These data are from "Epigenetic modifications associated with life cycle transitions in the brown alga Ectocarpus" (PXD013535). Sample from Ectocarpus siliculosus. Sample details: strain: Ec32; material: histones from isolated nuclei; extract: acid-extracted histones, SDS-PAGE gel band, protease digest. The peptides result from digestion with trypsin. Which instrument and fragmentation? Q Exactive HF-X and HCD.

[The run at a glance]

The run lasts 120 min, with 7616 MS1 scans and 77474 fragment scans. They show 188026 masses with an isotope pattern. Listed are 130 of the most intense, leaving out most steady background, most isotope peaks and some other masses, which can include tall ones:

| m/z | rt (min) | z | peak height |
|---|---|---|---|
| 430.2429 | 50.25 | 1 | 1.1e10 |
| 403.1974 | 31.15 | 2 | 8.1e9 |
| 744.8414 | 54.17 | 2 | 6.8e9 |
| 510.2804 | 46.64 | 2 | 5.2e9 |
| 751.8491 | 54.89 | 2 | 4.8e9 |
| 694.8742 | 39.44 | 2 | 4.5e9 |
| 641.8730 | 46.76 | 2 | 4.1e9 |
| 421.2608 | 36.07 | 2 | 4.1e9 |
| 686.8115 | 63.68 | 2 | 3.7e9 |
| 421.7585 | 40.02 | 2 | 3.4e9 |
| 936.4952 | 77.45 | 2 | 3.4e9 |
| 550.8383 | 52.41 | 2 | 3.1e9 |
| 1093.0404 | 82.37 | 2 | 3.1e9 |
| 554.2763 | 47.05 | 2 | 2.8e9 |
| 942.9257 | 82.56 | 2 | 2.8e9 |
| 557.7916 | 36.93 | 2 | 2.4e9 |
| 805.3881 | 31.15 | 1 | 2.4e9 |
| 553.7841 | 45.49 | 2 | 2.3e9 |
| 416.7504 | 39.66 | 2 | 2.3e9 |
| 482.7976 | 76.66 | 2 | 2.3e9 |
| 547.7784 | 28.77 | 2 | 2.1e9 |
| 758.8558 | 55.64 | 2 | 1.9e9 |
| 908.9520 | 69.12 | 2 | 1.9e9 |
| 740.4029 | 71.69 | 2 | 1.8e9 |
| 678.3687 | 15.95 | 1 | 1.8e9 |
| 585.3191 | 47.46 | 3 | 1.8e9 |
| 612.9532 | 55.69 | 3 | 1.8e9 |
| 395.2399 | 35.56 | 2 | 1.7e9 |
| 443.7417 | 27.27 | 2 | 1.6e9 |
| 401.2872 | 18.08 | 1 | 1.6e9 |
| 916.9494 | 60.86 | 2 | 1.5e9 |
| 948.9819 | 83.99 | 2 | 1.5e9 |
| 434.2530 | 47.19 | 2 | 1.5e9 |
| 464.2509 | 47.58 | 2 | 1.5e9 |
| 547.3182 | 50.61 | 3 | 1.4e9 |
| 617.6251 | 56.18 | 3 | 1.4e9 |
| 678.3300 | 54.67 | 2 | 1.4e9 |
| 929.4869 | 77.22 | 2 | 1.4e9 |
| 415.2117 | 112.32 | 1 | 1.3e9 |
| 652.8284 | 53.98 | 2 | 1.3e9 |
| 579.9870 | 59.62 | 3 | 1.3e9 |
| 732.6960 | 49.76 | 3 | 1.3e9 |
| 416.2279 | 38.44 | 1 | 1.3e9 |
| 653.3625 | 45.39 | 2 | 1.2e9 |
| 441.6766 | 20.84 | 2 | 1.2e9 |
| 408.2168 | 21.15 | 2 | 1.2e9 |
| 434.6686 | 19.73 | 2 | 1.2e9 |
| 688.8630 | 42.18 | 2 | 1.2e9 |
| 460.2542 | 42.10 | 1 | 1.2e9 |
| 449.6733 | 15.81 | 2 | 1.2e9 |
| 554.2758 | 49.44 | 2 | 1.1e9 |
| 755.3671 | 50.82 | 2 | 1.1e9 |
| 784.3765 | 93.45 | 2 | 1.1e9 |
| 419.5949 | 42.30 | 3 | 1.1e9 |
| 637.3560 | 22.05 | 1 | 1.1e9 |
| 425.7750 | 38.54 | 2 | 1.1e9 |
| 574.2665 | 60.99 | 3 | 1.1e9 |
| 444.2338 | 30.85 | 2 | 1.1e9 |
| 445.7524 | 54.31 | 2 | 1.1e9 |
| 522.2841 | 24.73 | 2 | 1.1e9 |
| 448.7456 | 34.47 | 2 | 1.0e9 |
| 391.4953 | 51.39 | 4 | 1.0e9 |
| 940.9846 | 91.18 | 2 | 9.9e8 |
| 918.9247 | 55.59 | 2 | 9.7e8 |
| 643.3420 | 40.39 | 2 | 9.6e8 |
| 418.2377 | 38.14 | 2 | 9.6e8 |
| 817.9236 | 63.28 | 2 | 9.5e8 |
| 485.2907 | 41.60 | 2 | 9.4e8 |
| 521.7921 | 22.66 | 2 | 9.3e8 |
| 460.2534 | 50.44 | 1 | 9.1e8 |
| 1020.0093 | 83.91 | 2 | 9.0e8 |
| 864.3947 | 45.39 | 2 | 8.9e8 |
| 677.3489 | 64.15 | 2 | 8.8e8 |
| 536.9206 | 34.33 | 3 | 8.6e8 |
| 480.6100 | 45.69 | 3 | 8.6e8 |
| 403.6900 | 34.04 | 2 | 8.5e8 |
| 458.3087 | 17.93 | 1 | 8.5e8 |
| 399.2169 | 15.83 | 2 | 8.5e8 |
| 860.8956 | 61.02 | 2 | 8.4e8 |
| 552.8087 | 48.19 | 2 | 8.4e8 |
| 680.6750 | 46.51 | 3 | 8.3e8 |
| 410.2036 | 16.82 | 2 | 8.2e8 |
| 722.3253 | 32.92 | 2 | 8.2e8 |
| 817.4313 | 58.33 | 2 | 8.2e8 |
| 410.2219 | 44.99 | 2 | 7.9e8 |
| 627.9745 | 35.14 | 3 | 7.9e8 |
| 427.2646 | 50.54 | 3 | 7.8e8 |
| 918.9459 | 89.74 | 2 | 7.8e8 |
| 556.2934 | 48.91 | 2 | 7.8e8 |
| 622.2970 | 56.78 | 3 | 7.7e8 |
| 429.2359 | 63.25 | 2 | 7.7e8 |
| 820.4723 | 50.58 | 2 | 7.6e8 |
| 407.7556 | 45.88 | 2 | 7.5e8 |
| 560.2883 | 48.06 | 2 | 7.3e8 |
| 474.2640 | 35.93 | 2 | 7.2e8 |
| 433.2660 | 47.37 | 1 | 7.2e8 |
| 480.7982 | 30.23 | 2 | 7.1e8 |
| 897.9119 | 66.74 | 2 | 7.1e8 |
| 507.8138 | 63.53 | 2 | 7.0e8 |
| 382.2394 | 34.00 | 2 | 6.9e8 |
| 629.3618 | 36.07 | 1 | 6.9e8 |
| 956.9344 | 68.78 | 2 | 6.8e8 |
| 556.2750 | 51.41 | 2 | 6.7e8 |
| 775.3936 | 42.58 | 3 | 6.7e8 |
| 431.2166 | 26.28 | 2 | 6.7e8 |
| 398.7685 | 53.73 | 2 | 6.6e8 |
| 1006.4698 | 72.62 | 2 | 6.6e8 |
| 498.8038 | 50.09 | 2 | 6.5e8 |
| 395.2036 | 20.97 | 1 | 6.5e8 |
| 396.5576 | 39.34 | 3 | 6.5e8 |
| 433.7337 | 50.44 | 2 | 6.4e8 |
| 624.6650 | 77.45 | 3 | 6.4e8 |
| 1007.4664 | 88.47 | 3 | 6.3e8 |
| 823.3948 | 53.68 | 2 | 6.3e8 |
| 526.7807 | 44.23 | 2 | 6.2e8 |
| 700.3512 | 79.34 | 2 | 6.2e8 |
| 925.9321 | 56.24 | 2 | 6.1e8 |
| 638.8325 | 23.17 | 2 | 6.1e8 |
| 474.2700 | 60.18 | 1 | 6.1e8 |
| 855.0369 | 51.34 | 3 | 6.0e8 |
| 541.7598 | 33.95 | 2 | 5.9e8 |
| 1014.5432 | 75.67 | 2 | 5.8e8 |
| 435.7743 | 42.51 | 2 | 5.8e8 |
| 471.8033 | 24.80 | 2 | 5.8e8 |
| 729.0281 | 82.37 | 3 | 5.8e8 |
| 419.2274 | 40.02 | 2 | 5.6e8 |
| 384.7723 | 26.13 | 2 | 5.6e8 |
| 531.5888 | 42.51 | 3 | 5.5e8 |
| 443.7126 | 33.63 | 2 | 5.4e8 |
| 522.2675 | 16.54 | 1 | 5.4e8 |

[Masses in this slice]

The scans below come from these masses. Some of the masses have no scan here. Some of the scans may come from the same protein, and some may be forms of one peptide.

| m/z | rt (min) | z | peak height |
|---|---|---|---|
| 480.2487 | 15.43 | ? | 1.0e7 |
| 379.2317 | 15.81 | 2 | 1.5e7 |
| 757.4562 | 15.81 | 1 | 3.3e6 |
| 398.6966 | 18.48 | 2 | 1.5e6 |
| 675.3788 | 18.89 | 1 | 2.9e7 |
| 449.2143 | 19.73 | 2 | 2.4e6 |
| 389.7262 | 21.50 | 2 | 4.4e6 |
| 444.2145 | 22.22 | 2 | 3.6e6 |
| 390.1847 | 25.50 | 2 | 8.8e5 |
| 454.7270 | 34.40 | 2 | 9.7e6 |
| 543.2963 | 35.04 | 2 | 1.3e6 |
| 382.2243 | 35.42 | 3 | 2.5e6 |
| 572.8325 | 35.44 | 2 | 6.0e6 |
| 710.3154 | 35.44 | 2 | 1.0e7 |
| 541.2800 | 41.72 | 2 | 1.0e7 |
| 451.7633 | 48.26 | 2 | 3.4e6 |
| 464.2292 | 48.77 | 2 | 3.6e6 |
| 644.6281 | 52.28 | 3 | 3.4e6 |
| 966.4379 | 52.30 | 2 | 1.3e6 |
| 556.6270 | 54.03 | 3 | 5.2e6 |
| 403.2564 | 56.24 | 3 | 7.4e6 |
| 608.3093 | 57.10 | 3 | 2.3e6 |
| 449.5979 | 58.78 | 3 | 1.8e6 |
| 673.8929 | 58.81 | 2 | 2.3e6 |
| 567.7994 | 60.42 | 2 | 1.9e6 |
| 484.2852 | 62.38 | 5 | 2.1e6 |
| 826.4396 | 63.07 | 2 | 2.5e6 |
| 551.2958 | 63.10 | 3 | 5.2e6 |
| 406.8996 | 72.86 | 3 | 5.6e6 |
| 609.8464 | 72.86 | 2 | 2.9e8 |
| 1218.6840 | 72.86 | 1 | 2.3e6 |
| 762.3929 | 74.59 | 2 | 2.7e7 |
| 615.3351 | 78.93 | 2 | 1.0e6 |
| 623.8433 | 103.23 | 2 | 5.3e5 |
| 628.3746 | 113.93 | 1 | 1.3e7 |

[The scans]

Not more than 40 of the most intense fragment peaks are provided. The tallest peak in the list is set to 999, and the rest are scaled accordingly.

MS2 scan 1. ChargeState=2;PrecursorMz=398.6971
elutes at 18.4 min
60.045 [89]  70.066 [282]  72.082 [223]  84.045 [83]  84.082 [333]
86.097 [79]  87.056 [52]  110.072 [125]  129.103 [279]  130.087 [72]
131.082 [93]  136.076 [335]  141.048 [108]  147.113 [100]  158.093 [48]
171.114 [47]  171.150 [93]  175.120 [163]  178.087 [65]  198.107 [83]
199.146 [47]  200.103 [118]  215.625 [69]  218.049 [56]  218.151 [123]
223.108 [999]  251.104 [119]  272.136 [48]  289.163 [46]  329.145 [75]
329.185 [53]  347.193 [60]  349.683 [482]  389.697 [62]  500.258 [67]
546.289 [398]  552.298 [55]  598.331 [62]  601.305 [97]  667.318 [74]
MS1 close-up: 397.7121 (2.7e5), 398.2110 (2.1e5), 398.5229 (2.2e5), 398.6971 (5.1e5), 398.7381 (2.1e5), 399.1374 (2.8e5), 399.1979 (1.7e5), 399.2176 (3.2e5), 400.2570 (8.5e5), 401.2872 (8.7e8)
Fragment matches:
147.113 → y1+ +K
218.151 → y2+ +A
347.193 → y3+ +E
546.289 → y5+ +AQ
251.104 → b2+ +SY
129.103 → y1-H2O+
130.087 → y1-NH3+
329.185 → y3-H2O+
60.045 → a1+
223.108 → a2+
200.103 → internal AQ
329.145 → internal AQE
84.045 → E-H2O immonium
84.082 → K-NH3 immonium
136.076 → Y immonium
Sequence: SYAQEAK (leaning, 65%)

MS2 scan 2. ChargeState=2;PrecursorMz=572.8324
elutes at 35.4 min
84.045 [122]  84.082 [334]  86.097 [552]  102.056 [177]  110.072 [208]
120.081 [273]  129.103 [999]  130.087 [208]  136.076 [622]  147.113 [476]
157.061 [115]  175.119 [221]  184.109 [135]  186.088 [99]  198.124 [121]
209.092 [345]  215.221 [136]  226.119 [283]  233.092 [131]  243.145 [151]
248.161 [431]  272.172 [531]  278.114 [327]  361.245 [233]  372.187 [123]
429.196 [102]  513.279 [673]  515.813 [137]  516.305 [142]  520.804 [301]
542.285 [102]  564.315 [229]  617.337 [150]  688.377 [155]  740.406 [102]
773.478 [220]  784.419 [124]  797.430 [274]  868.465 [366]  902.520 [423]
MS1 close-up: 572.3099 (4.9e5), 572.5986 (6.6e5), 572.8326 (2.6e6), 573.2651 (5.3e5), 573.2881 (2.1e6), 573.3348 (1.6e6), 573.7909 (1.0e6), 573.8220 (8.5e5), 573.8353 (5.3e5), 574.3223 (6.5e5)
Fragment matches:
147.113 → y1+ +K
248.161 → y2+ +T
361.245 → y3+ +I
773.478 → y7+
902.520 → y8+ +E
515.813 → y9++ +K
243.145 → b2+ +NK
372.187 → b3+ +E
784.419 → b7+
129.103 → y1-H2O+
130.087 → y1-NH3+
226.119 → b2-NH3+
564.315 → precursor-NH3++
429.196 → internal EDLA
84.045 → E-H2O immonium
84.082 → K-NH3 immonium
86.097 → L/I immonium
102.056 → E immonium
Sequence: NKEDLAIITK (confident, 99%)
Another precursor seems to contribute: YNAGNIPSGPR (2+, m/z 573.29): y1+ 175.119, y2+ 272.172, b2+ 278.114, y5+ 513.279, y7+ 740.406, y8+ 797.430, y9+ 868.465

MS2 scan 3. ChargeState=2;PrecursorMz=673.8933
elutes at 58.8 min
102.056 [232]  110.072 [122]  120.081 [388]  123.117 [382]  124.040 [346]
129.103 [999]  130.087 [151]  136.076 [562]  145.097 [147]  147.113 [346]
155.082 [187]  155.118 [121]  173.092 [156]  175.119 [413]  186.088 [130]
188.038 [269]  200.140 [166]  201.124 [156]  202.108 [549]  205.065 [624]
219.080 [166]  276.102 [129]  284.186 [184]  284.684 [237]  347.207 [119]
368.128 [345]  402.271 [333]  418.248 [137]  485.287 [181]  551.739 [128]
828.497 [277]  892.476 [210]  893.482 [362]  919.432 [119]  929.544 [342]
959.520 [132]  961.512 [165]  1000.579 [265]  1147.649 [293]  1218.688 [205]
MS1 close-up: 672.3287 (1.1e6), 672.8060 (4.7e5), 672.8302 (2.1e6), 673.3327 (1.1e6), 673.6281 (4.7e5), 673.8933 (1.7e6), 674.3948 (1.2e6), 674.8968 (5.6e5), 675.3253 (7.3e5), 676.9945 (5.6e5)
Fragment matches:
175.119 → y1+ +R
828.497 → y8+
929.544 → y9+ +T
1000.579 → y10+ +A
1147.649 → y11+ +F
1218.688 → y12+ +A
200.140 → b2+ +KA
347.207 → b3+ +F
418.248 → b4+ +A
102.056 → E immonium
120.081 → F immonium
Sequence: KAFATGVAALLER (confident, 99%)

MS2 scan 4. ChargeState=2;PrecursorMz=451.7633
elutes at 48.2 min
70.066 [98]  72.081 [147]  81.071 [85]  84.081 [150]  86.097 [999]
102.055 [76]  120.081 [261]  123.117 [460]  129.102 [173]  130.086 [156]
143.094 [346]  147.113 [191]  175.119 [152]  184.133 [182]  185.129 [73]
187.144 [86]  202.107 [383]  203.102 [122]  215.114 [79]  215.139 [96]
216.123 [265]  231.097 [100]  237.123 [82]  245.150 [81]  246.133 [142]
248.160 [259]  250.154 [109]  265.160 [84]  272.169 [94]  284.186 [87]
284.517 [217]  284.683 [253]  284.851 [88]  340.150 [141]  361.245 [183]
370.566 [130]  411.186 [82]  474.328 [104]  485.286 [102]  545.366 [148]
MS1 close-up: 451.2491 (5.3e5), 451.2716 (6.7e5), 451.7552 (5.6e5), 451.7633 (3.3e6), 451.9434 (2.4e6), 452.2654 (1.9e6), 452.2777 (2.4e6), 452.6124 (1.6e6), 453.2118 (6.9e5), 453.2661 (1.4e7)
Against scan 2, the neutral mass is about 242.14 Da lighter. The peaks in common include scan 2's y1+, y2+ and y3+.
Fragment matches:
147.113 → y1+ +K
248.160 → y2+ +T
361.245 → y3+ +I
474.328 → y4+ +I
545.366 → y5+ +A
129.102 → y1-H2O+
130.086 → y1-NH3+
340.150 → b3-H2O+
411.186 → b4-H2O+
102.055 → a1+
84.081 → K-NH3 immonium
86.097 → L/I immonium
Sequence: EDLAIITK (confident, 99%)

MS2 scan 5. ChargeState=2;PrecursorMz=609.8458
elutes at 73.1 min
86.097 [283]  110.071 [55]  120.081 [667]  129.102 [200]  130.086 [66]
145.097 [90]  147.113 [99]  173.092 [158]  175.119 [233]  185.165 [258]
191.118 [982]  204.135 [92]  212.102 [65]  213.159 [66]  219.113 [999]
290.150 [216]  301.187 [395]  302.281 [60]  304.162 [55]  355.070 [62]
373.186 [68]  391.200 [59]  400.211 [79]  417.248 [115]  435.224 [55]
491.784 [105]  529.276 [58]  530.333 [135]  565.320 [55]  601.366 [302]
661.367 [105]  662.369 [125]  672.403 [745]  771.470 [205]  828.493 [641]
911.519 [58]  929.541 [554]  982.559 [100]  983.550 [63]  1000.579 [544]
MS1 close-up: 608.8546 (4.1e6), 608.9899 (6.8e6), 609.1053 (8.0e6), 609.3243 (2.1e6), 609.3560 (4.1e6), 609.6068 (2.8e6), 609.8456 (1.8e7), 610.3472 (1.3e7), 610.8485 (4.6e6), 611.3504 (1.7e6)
Relative to scan 3, the neutral mass is about 128.09 Da lighter. The peaks in common include that scan's y1+, y8+, y9+ and y10+. Moved by the same mass: scan 3's b3+ to 219.113 (b2+ here), b4+ to 290.150 (b3+ here).
Fragment matches:
175.119 → y1+ +R
304.162 → y2+ +E
417.248 → y3+ +L
530.333 → y4+ +L
601.366 → y5+ +A
672.403 → y6+ +A
771.470 → y7+ +V
828.493 → y8+ +G
929.541 → y9+ +T
1000.579 → y10+ +A
219.113 → b2+ +AF
290.150 → b3+ +A
391.200 → b4+ +T
982.559 → y10-H2O+
983.550 → y10-NH3+
491.784 → y10-H2O++
565.320 → y11-H2O++
373.186 → b4-H2O+
529.276 → b6-H2O+
191.118 → a2+
145.097 → internal AT-CO
173.092 → internal AT
86.097 → L/I immonium
120.081 → F immonium
Sequence: AFATGVAALLER (confident, 99%)

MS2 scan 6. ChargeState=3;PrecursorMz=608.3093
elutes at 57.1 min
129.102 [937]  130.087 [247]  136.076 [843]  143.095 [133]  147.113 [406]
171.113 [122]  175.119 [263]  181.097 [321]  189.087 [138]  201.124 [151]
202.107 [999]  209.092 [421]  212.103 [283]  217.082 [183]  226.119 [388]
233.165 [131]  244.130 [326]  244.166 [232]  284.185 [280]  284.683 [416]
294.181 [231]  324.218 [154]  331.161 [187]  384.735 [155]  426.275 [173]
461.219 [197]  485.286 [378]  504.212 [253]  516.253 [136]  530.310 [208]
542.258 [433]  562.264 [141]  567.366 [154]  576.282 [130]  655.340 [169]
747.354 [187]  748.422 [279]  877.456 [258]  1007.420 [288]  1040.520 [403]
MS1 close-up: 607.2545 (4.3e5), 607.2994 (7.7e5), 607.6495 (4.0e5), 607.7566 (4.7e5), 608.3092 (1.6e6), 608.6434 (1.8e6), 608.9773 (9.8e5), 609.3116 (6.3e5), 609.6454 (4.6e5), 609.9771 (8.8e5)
Fragment matches:
147.113 → y1+ +K
294.181 → y2+ +F
530.310 → y4+ +HV
748.422 → y6+ +AF
877.456 → y7+ +E
1040.520 → y8+ +Y
244.130 → b2+ +DK
331.161 → b3+ +S
542.258 → b5+ +PN
655.340 → b6+ +I
129.102 → y1-H2O+
130.087 → y1-NH3+
576.282 → y9-NH3++
226.119 → b2-H2O+
136.076 → Y immonium
Sequence: DKSPNIQYEAFHVFK (confident, 99%)

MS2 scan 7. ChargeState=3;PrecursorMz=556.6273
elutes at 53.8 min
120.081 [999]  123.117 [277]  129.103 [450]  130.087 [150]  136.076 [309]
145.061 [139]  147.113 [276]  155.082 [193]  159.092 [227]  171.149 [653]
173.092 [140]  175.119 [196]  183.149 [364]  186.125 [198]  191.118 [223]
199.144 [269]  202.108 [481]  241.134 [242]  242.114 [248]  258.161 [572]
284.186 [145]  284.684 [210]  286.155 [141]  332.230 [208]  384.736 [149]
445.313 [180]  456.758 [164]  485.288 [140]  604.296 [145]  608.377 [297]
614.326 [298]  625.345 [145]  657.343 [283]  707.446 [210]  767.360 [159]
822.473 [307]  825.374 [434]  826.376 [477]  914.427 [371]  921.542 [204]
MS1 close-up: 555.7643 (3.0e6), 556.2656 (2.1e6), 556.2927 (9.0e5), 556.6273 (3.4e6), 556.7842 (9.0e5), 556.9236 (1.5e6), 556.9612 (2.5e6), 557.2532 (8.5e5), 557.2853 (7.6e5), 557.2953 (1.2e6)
Fragment matches:
147.113 → y1+ +K
332.230 → y3+ +GK
445.313 → y4+ +L
608.377 → y5+ +Y
707.446 → y6+ +V
822.473 → y7+ +D
921.542 → y8+ +V
657.343 → y12++
145.061 → b2+ +SG
242.114 → b3+ +P
129.103 → y1-H2O+
130.087 → y1-NH3+
625.345 → y12-CH4SO++
136.076 → Y immonium
Sequence: SGPLSSAM[+15.9949]VDVYLGKK (confident, 99%)

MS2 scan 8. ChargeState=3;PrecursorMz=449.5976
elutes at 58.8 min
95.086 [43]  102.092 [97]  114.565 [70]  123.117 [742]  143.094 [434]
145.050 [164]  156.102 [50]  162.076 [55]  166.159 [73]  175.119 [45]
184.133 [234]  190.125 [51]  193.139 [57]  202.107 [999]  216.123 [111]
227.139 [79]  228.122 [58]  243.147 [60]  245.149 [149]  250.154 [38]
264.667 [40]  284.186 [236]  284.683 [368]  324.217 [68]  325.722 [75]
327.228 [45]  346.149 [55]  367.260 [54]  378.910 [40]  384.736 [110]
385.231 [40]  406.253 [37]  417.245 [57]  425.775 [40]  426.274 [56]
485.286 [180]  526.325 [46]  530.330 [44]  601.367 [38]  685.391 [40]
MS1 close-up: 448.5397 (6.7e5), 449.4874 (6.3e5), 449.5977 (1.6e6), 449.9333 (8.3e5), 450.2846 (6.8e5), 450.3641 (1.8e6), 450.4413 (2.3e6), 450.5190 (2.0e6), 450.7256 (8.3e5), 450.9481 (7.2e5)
Against scan 5, the neutral mass is about 128.09 Da heavier. Shared peaks include that scan's y1+, y3+, y4+ and y5+.
Fragment matches:
175.119 → y1+ +R
417.245 → y3+ +LE
530.330 → y4+ +L
601.367 → y5+ +A
Sequence: KAFATGVAALLER (fairly confident, 90%)

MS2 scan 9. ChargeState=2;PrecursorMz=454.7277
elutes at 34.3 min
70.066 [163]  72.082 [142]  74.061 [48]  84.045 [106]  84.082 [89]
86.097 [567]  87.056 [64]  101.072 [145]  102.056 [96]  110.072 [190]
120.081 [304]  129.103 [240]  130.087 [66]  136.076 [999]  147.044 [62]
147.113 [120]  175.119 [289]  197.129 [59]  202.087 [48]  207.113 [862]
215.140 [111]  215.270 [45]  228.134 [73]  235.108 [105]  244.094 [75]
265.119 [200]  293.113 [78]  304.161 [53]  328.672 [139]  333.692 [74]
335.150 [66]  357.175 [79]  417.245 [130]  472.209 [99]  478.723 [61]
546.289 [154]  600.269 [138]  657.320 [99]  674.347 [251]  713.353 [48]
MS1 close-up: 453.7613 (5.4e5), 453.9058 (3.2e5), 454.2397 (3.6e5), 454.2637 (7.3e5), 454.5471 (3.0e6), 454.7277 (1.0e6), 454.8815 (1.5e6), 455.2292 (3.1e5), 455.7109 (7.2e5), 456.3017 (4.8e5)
Fragment matches:
175.119 → y1+ +R
304.161 → y2+ +E
417.245 → y3+ +L
546.289 → y4+ +E
674.347 → y5+ +Q
235.108 → b2+ +SF
657.320 → y5-NH3+
328.672 → y5-H2O++
207.113 → a2+
84.045 → E-H2O immonium
86.097 → L/I immonium
101.072 → Q immonium
102.056 → E immonium
120.081 → F immonium
Sequence: SFQELER (confident, 99%)

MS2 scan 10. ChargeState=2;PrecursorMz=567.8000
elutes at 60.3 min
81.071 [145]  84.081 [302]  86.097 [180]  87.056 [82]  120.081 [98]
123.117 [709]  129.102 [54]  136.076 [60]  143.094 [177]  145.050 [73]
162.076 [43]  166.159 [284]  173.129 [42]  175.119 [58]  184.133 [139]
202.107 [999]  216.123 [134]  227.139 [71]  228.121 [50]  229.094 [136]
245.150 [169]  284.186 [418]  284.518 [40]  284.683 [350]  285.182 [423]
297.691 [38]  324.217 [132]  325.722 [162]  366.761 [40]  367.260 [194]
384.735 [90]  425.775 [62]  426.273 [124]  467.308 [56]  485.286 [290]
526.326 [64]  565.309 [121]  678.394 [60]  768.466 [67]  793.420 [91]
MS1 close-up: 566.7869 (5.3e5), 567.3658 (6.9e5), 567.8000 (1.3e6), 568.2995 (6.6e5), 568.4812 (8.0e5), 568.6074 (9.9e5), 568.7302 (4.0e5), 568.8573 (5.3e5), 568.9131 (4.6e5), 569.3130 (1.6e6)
Fragment matches:
175.119 → y1+ +R
565.309 → y5+
678.394 → y6+ +I
793.420 → y7+ +D
229.094 → b3+ +GGN
87.056 → a2+
86.097 → L/I immonium
120.081 → F immonium
Sequence: GGNLDIGFSVR (fairly confident, 90%)

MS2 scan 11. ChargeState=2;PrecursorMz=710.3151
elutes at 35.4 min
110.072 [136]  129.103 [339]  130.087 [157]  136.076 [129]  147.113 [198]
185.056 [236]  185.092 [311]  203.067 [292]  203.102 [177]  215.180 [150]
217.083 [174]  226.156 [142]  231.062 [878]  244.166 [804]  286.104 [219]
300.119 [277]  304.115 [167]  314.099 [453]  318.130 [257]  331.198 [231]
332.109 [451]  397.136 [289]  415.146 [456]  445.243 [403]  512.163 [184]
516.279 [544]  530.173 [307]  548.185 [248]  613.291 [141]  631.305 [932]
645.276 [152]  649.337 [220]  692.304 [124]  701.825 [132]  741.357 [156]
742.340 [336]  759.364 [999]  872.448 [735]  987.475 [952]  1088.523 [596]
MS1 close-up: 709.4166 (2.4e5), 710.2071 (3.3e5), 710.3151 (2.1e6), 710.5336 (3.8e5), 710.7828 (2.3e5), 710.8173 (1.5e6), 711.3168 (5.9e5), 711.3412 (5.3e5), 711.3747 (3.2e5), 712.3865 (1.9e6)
Fragment matches:
147.113 → y1+ +K
244.166 → y2+ +P
331.198 → y3+ +S
445.243 → y5+ +GG
516.279 → y6+ +A
631.305 → y7+ +D
759.364 → y8+ +Q
872.448 → y9+ +L
987.475 → y10+ +D
1088.523 → y11+ +T
231.062 → b2+ +DD
332.109 → b3+ +T
548.185 → b5+ +TD
129.103 → y1-H2O+
130.087 → y1-NH3+
226.156 → y2-H2O+
613.291 → y7-H2O+
741.357 → y8-H2O+
742.340 → y8-NH3+
314.099 → b3-H2O+
415.146 → b4-H2O+
530.173 → b5-H2O+
203.067 → a2+
304.115 → a3+
185.092 → internal SP
203.102 → internal TT
217.083 → internal DT
300.119 → internal DTT-H2O
318.130 → internal DTT
Sequence: DDTTDLQDAGGSPK (confident, 99%)

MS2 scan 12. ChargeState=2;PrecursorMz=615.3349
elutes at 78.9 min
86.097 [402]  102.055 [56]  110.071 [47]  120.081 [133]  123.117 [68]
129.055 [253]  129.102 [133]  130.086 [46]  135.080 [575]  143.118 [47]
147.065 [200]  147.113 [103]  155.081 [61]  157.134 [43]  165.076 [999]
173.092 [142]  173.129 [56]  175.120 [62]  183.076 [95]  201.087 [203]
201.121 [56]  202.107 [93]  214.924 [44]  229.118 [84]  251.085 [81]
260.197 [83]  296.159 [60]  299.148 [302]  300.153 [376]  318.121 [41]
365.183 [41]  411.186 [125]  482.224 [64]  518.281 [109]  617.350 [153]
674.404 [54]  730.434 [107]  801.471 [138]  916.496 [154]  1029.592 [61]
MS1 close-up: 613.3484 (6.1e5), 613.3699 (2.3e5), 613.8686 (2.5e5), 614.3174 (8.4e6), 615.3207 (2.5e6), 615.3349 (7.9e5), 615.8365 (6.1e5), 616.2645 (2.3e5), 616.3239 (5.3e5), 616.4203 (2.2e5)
Fragment matches:
147.113 → y1+ +K
260.197 → y2+ +L
518.281 → y4+ +EE
617.350 → y5+ +V
730.434 → y6+ +L
801.471 → y7+ +A
916.496 → y8+ +D
201.087 → b2+ +EA
129.102 → y1-H2O+
130.086 → y1-NH3+
183.076 → b2-H2O+
296.159 → b3-H2O+
411.186 → b4-H2O+
482.224 → b5-H2O+
102.055 → a1+
173.092 → a2+
300.153 → internal ALD
86.097 → L/I immonium
Sequence: EALDALVEELK (confident, 99%)

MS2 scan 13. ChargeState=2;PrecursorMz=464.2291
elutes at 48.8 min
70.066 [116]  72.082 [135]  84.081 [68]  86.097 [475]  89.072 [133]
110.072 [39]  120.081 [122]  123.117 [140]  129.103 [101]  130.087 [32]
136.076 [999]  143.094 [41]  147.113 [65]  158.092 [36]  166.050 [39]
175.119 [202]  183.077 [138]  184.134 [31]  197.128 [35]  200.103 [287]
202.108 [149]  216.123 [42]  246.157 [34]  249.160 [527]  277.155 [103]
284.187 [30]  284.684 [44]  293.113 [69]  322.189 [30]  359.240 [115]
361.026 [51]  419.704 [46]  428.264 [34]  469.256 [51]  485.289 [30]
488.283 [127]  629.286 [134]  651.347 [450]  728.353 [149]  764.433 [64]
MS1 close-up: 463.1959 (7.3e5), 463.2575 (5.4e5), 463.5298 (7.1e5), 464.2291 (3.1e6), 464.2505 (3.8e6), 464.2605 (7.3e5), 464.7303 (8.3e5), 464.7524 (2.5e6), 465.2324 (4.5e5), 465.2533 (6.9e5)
Fragment matches:
175.119 → y1+ +R
322.189 → y2+ +F
469.256 → y3+ +F
629.286 → y4+ +C[+57.0215]
728.353 → y5+ +V
200.103 → b2+ +AQ
158.092 → y1-NH3+
183.077 → b2-NH3+
72.082 → V immonium
120.081 → F immonium
Sequence: AQVC[+57.0215]FFR (confident, 99%)
Another precursor seems to contribute: YLYEIAR (2+, m/z 464.25): y2+ 246.157, b2+ 277.155, y3+ 359.240, y4+ 488.283, y5+ 651.347, y6+ 764.433

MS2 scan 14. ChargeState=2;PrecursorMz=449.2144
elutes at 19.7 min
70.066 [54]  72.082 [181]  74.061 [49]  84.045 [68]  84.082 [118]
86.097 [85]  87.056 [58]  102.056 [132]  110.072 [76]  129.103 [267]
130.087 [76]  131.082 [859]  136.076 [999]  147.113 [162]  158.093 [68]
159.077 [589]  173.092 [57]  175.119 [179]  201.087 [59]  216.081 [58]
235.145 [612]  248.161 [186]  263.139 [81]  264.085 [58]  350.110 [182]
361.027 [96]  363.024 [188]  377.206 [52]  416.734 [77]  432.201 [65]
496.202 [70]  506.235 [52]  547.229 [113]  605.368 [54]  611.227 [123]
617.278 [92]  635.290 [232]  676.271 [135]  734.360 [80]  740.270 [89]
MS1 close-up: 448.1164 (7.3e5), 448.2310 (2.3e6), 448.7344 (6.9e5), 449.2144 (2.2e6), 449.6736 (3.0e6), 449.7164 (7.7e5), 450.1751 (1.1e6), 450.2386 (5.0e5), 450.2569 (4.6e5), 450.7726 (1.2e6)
Fragment matches:
147.113 → y1+ +K
248.161 → y2+ +T
377.206 → y3+ +E
635.290 → y5+ +EE
734.360 → y6+ +V
263.139 → b2+ +YV
129.103 → y1-H2O+
130.087 → y1-NH3+
617.278 → y5-H2O+
235.145 → a2+
72.082 → V immonium
74.061 → T immonium
84.045 → E-H2O immonium
84.082 → K-NH3 immonium
102.056 → E immonium
136.076 → Y immonium
Sequence: YVEEETK (fairly confident, 90%)

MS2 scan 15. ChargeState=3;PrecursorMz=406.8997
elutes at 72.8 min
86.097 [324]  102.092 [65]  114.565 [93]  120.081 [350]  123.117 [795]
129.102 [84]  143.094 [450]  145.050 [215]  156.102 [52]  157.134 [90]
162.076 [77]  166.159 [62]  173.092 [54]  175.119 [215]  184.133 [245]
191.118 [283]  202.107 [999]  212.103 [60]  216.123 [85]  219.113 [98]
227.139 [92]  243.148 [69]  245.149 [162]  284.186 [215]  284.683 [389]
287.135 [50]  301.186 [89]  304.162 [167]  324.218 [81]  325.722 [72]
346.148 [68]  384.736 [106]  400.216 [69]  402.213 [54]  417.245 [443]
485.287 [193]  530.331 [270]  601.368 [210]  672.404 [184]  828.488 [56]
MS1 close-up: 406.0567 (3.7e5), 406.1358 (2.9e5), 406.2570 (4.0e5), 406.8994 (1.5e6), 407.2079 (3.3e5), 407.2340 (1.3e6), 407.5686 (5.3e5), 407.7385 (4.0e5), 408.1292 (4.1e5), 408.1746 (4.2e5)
The same neutral mass as scan 5, at another charge and at about the same time. Recurring here: scan 5's b2+, y1+, y2+, y3+, y4+, y5+, y6+ and y8+.
Fragment matches:
175.119 → y1+ +R
304.162 → y2+ +E
417.245 → y3+ +L
530.331 → y4+ +L
601.368 → y5+ +A
301.186 → y5++
672.404 → y6+ +A
828.488 → y8+ +GV
219.113 → b2+ +AF
287.135 → y2-NH3+
400.216 → y3-NH3+
191.118 → a2+
86.097 → L/I immonium
120.081 → F immonium
Sequence: AFATGVAALLER (confident, 99%)

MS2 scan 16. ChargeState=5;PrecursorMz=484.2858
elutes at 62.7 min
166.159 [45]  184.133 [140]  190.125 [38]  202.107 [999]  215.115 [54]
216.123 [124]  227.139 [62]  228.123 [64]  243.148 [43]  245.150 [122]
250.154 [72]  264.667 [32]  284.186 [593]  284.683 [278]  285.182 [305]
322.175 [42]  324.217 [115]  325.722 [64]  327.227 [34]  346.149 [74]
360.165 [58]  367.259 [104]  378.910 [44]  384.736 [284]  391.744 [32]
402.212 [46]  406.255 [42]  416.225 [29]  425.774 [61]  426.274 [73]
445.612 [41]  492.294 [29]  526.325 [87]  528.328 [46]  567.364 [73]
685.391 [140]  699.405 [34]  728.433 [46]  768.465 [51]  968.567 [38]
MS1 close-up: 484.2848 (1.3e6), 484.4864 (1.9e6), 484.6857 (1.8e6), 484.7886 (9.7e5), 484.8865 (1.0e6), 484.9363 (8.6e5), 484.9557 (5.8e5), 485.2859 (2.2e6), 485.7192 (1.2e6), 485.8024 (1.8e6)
Fragment matches: -
Sequence: unassigned

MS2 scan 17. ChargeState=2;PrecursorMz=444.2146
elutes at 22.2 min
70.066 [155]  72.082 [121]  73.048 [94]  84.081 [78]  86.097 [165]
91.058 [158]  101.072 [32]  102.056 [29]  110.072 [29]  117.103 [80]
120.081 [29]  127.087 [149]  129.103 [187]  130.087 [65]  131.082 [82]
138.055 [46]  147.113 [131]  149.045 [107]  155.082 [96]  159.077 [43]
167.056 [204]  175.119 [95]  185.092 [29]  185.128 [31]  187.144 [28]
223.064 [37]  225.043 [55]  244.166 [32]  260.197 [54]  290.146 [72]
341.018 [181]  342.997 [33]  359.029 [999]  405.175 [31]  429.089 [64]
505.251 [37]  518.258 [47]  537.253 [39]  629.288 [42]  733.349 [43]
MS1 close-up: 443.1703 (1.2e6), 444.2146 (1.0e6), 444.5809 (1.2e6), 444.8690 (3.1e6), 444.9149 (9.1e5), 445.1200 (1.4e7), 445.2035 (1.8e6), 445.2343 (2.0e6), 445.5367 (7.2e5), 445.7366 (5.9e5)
Fragment matches:
175.119 → y1+ +R
290.146 → y2+ +D
405.175 → y3+ +D
518.258 → y4+ +L
733.349 → y6+ +SQ
155.082 → b2+ +GP
629.288 → y5-NH3+
127.087 → a2+
70.066 → P immonium
86.097 → L/I immonium
101.072 → Q immonium
Sequence: GPSQLDDR (confident, 99%)

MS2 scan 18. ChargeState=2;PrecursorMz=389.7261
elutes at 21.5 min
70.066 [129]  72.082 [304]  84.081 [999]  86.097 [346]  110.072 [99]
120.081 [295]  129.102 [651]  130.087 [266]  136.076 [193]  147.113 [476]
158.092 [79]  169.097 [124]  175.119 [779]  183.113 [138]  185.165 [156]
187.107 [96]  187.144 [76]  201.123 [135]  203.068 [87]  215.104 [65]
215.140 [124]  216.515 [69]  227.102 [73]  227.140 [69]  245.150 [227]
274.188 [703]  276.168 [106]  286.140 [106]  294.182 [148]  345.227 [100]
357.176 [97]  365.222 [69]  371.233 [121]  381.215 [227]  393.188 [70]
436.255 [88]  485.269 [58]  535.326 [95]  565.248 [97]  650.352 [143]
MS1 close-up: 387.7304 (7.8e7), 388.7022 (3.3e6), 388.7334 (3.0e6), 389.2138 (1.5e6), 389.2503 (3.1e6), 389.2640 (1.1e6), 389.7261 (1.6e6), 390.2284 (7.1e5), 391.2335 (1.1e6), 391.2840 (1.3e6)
Fragment matches:
147.113 → y1+ +K
294.182 → y2+ +F
365.222 → y3+ +A
535.326 → y5+ +AV
650.352 → y6+ +D
485.269 → b5+
129.102 → y1-H2O+
130.087 → y1-NH3+
227.102 → b2-NH3+
381.215 → precursor-NH3++
286.140 → internal DAV
357.176 → internal DAVA
72.082 → V immonium
84.081 → K-NH3 immonium
120.081 → F immonium
Sequence: KDAVAFK (confident, 98%)

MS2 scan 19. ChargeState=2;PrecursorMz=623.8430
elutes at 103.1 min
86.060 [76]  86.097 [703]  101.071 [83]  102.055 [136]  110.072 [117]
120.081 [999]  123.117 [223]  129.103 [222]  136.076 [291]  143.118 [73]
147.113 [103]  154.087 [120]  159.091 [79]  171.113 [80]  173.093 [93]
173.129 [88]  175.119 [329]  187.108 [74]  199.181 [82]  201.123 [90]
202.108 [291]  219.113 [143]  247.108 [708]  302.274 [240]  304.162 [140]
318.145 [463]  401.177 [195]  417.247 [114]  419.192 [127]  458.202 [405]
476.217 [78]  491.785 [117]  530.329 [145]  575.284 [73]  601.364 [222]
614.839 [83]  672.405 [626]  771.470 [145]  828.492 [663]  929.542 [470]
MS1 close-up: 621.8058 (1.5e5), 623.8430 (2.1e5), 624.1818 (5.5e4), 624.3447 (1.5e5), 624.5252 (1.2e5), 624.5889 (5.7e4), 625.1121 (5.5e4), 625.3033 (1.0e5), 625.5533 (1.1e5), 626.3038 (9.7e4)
Relative to scan 15, the neutral mass is about 27.99 Da heavier. Shared peaks include scan 15's y1+, y2+, y3+, y4+, y5+, y6+ and y8+. Moved by the same mass: that scan's b2+ to 247.108.
Fragment matches:
175.119 → y1+ +R
304.162 → y2+ +E
417.247 → y3+ +L
530.329 → y4+ +L
601.364 → y5+ +A
672.405 → y6+ +A
771.470 → y7+ +V
828.492 → y8+ +G
929.542 → y9+ +T
247.108 → b2+ +[+27.9949]-AF
318.145 → b3+ +A
419.192 → b4+ +T
476.217 → b5+ +G
575.284 → b6+ +V
491.785 → y10-H2O++
401.177 → b4-H2O+
458.202 → b5-H2O+
219.113 → a2+
614.839 → precursor-H2O++
143.118 → internal VA-CO
171.113 → internal VA
173.093 → internal AT
86.097 → L/I immonium
102.055 → E immonium
120.081 → F immonium
Sequence: [+27.9949]-AFATGVAALLER (fairly confident, 90%)

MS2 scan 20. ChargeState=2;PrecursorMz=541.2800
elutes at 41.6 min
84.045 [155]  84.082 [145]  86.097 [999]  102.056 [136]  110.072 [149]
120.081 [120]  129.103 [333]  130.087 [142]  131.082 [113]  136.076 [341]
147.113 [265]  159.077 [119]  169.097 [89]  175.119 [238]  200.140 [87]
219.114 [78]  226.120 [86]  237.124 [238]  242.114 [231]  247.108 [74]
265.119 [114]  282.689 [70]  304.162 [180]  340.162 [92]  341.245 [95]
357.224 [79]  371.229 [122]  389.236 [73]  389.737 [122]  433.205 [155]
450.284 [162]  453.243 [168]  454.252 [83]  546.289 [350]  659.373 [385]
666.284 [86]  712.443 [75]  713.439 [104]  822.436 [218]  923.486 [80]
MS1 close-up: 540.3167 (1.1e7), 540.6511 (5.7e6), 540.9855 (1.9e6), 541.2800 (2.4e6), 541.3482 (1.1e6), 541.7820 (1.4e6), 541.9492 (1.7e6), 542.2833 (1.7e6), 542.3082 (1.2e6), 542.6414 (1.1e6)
Fragment matches:
175.119 → y1+ +R
304.162 → y2+ +E
433.205 → y3+ +E
546.289 → y4+ +I
659.373 → y5+ +L
822.436 → y6+ +Y
923.486 → y7+ +T
159.077 → b2+ +AS
453.243 → y7-H2O++
242.114 → b3-H2O+
131.082 → a2+
237.124 → internal TY-CO
247.108 → internal TY-H2O
265.119 → internal TY
84.045 → E-H2O immonium
86.097 → L/I immonium
102.056 → E immonium
136.076 → Y immonium
Sequence: ASTYLIEER (confident, 99%)

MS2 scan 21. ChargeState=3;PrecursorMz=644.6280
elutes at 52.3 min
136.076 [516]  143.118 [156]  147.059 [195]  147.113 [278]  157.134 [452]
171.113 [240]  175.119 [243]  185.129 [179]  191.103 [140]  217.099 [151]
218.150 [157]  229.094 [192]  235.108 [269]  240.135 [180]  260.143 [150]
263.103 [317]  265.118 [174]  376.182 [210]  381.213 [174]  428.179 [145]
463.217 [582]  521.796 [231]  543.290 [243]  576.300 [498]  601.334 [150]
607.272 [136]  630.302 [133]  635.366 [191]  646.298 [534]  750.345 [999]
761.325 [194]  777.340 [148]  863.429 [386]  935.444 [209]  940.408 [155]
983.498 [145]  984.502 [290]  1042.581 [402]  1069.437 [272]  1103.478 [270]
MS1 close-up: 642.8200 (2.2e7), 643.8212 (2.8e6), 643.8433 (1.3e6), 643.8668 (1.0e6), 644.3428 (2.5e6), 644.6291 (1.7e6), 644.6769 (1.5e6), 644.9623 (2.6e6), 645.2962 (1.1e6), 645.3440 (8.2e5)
Fragment matches:
147.113 → y1+ +K
376.182 → y3+ +ND
463.217 → y4+ +S
576.300 → y5+ +L
750.345 → y6+ +C[+71.0371]
863.429 → y7+ +I
263.103 → b2+ +FD
777.340 → b7+
940.408 → b8+ +Y
1069.437 → b9+ +E
235.108 → a2+
136.076 → Y immonium
Sequence: FDAEKGEYEIC[+71.0371]LSNDK (fairly confident, 90%)

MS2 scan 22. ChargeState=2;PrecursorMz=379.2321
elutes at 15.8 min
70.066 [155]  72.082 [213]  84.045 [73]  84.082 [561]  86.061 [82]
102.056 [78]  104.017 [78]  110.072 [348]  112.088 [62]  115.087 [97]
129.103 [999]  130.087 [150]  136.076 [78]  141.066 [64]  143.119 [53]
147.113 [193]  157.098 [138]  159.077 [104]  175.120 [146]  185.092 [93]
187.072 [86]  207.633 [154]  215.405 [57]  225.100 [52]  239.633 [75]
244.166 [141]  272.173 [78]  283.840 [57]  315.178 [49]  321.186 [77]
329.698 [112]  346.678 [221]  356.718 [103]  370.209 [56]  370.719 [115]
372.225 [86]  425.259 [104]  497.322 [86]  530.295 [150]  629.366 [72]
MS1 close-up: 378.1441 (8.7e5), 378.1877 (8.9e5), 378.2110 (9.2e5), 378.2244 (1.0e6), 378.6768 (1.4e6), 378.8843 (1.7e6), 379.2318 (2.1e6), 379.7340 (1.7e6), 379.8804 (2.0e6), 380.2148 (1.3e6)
Fragment matches:
147.113 → y1+ +K
372.225 → y4+ +PGA
629.366 → y7+ +AVS
129.103 → y1-H2O+
130.087 → y1-NH3+
370.719 → precursor-NH3++
70.066 → P immonium
72.082 → V immonium
84.082 → K-NH3 immonium
Sequence: KAVSPGAK (fairly confident, 90%)

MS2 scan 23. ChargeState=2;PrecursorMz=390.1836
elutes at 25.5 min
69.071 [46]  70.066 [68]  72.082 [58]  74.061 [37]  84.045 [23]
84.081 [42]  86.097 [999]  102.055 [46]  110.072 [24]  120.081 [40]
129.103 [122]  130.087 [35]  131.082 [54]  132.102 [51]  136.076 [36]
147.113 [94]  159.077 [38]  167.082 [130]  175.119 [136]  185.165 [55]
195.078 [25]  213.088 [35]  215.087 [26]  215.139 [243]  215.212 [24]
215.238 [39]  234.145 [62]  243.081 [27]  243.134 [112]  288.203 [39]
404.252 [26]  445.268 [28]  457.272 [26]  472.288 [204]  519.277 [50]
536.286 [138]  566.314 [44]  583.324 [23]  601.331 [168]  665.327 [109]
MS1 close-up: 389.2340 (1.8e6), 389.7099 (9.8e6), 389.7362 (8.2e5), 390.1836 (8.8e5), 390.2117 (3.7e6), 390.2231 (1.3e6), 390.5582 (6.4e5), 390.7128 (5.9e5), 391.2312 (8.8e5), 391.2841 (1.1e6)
Fragment matches:
147.113 → y1+ +K
234.145 → y2+ +S
404.252 → y4+ +GL
519.277 → y5+ +D
129.103 → y1-H2O+
130.087 → y1-NH3+
243.081 → b2-H2O+
102.055 → a1+
84.045 → E-H2O immonium
84.081 → K-NH3 immonium
86.097 → L/I immonium
Sequence: EMDGLSK (confident, 98%)

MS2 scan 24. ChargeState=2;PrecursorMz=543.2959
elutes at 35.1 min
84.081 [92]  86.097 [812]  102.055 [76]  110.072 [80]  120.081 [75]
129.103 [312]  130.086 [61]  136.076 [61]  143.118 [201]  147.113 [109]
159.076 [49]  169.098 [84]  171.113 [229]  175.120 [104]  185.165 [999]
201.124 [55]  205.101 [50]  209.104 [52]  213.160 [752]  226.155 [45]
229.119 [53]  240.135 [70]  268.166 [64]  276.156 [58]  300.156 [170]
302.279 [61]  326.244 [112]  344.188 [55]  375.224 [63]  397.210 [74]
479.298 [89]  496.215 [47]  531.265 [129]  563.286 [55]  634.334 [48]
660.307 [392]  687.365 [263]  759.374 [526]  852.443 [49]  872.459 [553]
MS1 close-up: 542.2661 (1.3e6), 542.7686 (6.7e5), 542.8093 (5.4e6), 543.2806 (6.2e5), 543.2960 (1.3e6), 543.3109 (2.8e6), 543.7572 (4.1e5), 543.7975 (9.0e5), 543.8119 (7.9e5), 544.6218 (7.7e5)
Fragment matches:
147.113 → y1+ +K
276.156 → y2+ +E
375.224 → y3+ +V
687.365 → y7+
344.188 → y7++
171.113 → b2+ +AV
300.156 → b3+ +E
129.103 → y1-H2O+
130.086 → y1-NH3+
143.118 → a2+
84.081 → K-NH3 immonium
102.055 → E immonium
Sequence: AVEVPGGTVEK (confident, 99%)
Another precursor seems to contribute: LVIVENNQR (2+, m/z 542.81): y1+ 175.120, b2+ 213.160, b3+ 326.244, y4+ 531.265, y5+ 660.307, y6+ 759.374, y7+ 872.459

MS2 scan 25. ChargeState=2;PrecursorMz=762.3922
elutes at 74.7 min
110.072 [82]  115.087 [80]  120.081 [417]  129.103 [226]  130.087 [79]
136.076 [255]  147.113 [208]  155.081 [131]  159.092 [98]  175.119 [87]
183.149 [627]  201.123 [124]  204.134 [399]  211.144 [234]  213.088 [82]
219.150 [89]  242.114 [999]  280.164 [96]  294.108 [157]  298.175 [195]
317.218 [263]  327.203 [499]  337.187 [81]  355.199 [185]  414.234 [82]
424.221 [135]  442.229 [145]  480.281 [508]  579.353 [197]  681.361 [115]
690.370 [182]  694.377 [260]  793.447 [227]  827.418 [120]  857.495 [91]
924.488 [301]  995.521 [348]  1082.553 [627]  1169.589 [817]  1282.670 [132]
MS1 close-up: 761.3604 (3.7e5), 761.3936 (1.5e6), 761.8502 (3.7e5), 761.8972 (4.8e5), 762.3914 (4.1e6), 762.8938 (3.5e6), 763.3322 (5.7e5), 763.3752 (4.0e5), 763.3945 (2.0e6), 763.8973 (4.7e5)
Fragment matches:
147.113 → y1+ +K
204.134 → y2+ +G
317.218 → y3+ +L
480.281 → y4+ +Y
579.353 → y5+ +V
694.377 → y6+ +D
793.447 → y7+ +V
924.488 → y8+ +M
995.521 → y9+ +A
1082.553 → y10+ +S
1169.589 → y11+ +S
1282.670 → y12+ +L
690.370 → y13++ +P
242.114 → b3+ +SGP
355.199 → b4+ +L
442.229 → b5+ +S
129.103 → y1-H2O+
130.087 → y1-NH3+
681.361 → y13-H2O++
337.187 → b4-H2O+
424.221 → b5-H2O+
327.203 → a4+
414.234 → a5+
155.081 → internal GP
183.149 → internal PL-CO
201.123 → internal LS
211.144 → internal PL
280.164 → internal PLS-H2O
298.175 → internal PLS
136.076 → Y immonium
Sequence: SGPLSSAMVDVYLGK (confident, 99%)

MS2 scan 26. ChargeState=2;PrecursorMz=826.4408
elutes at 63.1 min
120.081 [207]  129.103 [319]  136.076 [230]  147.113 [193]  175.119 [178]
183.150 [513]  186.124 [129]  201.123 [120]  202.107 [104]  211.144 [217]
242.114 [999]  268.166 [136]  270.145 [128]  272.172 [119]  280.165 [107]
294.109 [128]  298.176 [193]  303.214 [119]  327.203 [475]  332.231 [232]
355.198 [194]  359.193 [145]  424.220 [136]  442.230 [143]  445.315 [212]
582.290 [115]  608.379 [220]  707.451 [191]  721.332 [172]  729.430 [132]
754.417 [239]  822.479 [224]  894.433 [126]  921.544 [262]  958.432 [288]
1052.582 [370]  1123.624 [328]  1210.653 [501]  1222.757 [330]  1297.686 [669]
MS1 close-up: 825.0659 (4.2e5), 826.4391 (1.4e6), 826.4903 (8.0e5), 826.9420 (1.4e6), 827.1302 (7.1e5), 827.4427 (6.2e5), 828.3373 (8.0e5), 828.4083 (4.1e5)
Relative to scan 7, the neutral mass is about 15.99 Da lighter. Recurring here: scan 7's b3+, y1+, y3+, y4+, y5+, y6+, y7+ and y8+.
Fragment matches:
147.113 → y1+ +K
332.231 → y3+ +GK
445.315 → y4+ +L
608.379 → y5+ +Y
707.451 → y6+ +V
822.479 → y7+ +D
921.544 → y8+ +V
1052.582 → y9+ +M
1123.624 → y10+ +A
1210.653 → y11+ +S
1297.686 → y12+ +S
754.417 → y14++ +PL
242.114 → b3+ +SGP
355.198 → b4+ +L
442.230 → b5+ +S
129.103 → y1-H2O+
424.220 → b5-H2O+
582.290 → b7-H2O+
327.203 → a4+
183.150 → internal PL-CO
186.124 → internal GK
201.123 → internal LS
211.144 → internal PL
268.166 → internal GPL
280.165 → internal PLS-H2O
298.176 → internal PLS
359.193 → internal LSSA
136.076 → Y immonium
Sequence: SGPLSSAMVDVYLGKK (confident, 99%)

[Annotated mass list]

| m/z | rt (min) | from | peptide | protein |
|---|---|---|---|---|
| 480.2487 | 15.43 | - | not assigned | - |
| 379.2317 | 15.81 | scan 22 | KAVSPGAK | CHI |
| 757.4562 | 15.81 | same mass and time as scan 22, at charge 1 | KAVSPGAK | CHI |
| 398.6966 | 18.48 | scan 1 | SYAQEAK (uncertain) | GOLD domain-containing protein (D7FKV3), if the peptide is right |
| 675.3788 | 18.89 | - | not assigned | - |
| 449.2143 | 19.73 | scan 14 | YVEEETK | GOLD domain-containing protein (D7FKV3) |
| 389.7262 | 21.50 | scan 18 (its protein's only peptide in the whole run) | KDAVAFK | ATP binding protein, putative (D8LSY5) (rests on one peptide) |
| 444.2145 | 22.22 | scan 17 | GPSQLDDR | GOLD domain-containing protein (D7FKV3) |
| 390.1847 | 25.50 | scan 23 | EMDGLSK | GOLD domain-containing protein (D7FKV3) |
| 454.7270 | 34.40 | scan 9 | SFQELER | GOLD domain-containing protein (D7FKV3) |
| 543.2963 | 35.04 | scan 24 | AVEVPGGTVEK | RCC1-like domain-containing protein (D8LIX9) |
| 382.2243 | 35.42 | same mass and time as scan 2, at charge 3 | NKEDLAIITK | GOLD domain-containing protein (D7FKV3) |
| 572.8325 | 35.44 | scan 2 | NKEDLAIITK | GOLD domain-containing protein (D7FKV3) |
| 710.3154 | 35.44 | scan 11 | DDTTDLQDAGGSPK | GOLD domain-containing protein (D7FKV3) |
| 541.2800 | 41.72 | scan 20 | ASTYLIEER | GOLD domain-containing protein (D7FKV3) |
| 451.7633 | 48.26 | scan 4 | EDLAIITK | GOLD domain-containing protein (D7FKV3) |
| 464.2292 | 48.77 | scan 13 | AQVC[+57.0215]FFR | GOLD domain-containing protein (D7FKV3) |
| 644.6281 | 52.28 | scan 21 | FDAEKGEYEIC[+71.0371]LSNDK | GOLD domain-containing protein (D7FKV3) |
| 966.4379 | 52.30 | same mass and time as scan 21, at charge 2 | FDAEKGEYEIC[+71.0371]LSNDK | GOLD domain-containing protein (D7FKV3) |
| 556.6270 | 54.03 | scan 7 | SGPLSSAM[+15.9949]VDVYLGKK | CHI |
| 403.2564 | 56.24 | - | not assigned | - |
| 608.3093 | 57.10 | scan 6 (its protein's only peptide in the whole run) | DKSPNIQYEAFHVFK | Uncharacterized protein (D8LIL1) (rests on one peptide) |
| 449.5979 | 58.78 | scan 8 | KAFATGVAALLER | CHI |
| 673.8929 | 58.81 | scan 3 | KAFATGVAALLER | CHI |
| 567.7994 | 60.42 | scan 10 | GGNLDIGFSVR | GOLD domain-containing protein (D7FKV3) |
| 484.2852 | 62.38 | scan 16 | not assigned | - |
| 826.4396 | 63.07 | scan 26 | SGPLSSAMVDVYLGKK | CHI |
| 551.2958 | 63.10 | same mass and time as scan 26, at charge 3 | SGPLSSAMVDVYLGKK | CHI |
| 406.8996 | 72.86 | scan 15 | AFATGVAALLER | CHI |
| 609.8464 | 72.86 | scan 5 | AFATGVAALLER | CHI |
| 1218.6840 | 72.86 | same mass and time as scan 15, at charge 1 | AFATGVAALLER | CHI |
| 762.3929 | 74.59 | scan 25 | SGPLSSAMVDVYLGK | CHI |
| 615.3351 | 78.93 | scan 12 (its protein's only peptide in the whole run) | EALDALVEELK | Sugar phosphate phosphatase (D7FH09) (rests on one peptide) |
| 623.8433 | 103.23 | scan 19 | [+27.9949]-AFATGVAALLER | CHI |
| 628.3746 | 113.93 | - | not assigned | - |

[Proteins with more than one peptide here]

- Scans 2, 4, 9, 10, 11, 13, 14, 17, 20, 21 and 23: 11 peptides of GOLD domain-containing protein (Esi_0149_0033, D7FKV3). These scans cover residues 21-43, 53-71, 112-127, 155-185 and 192-198 of its 252 residues. Scan 1 may belong here too.
- Scans 3, 5, 7, 8, 15, 19, 22, 25 and 26: 5 peptides of Chalcone Isomerase (CHI, D7FP06). These scans cover residues 197-232 of its 232 residues.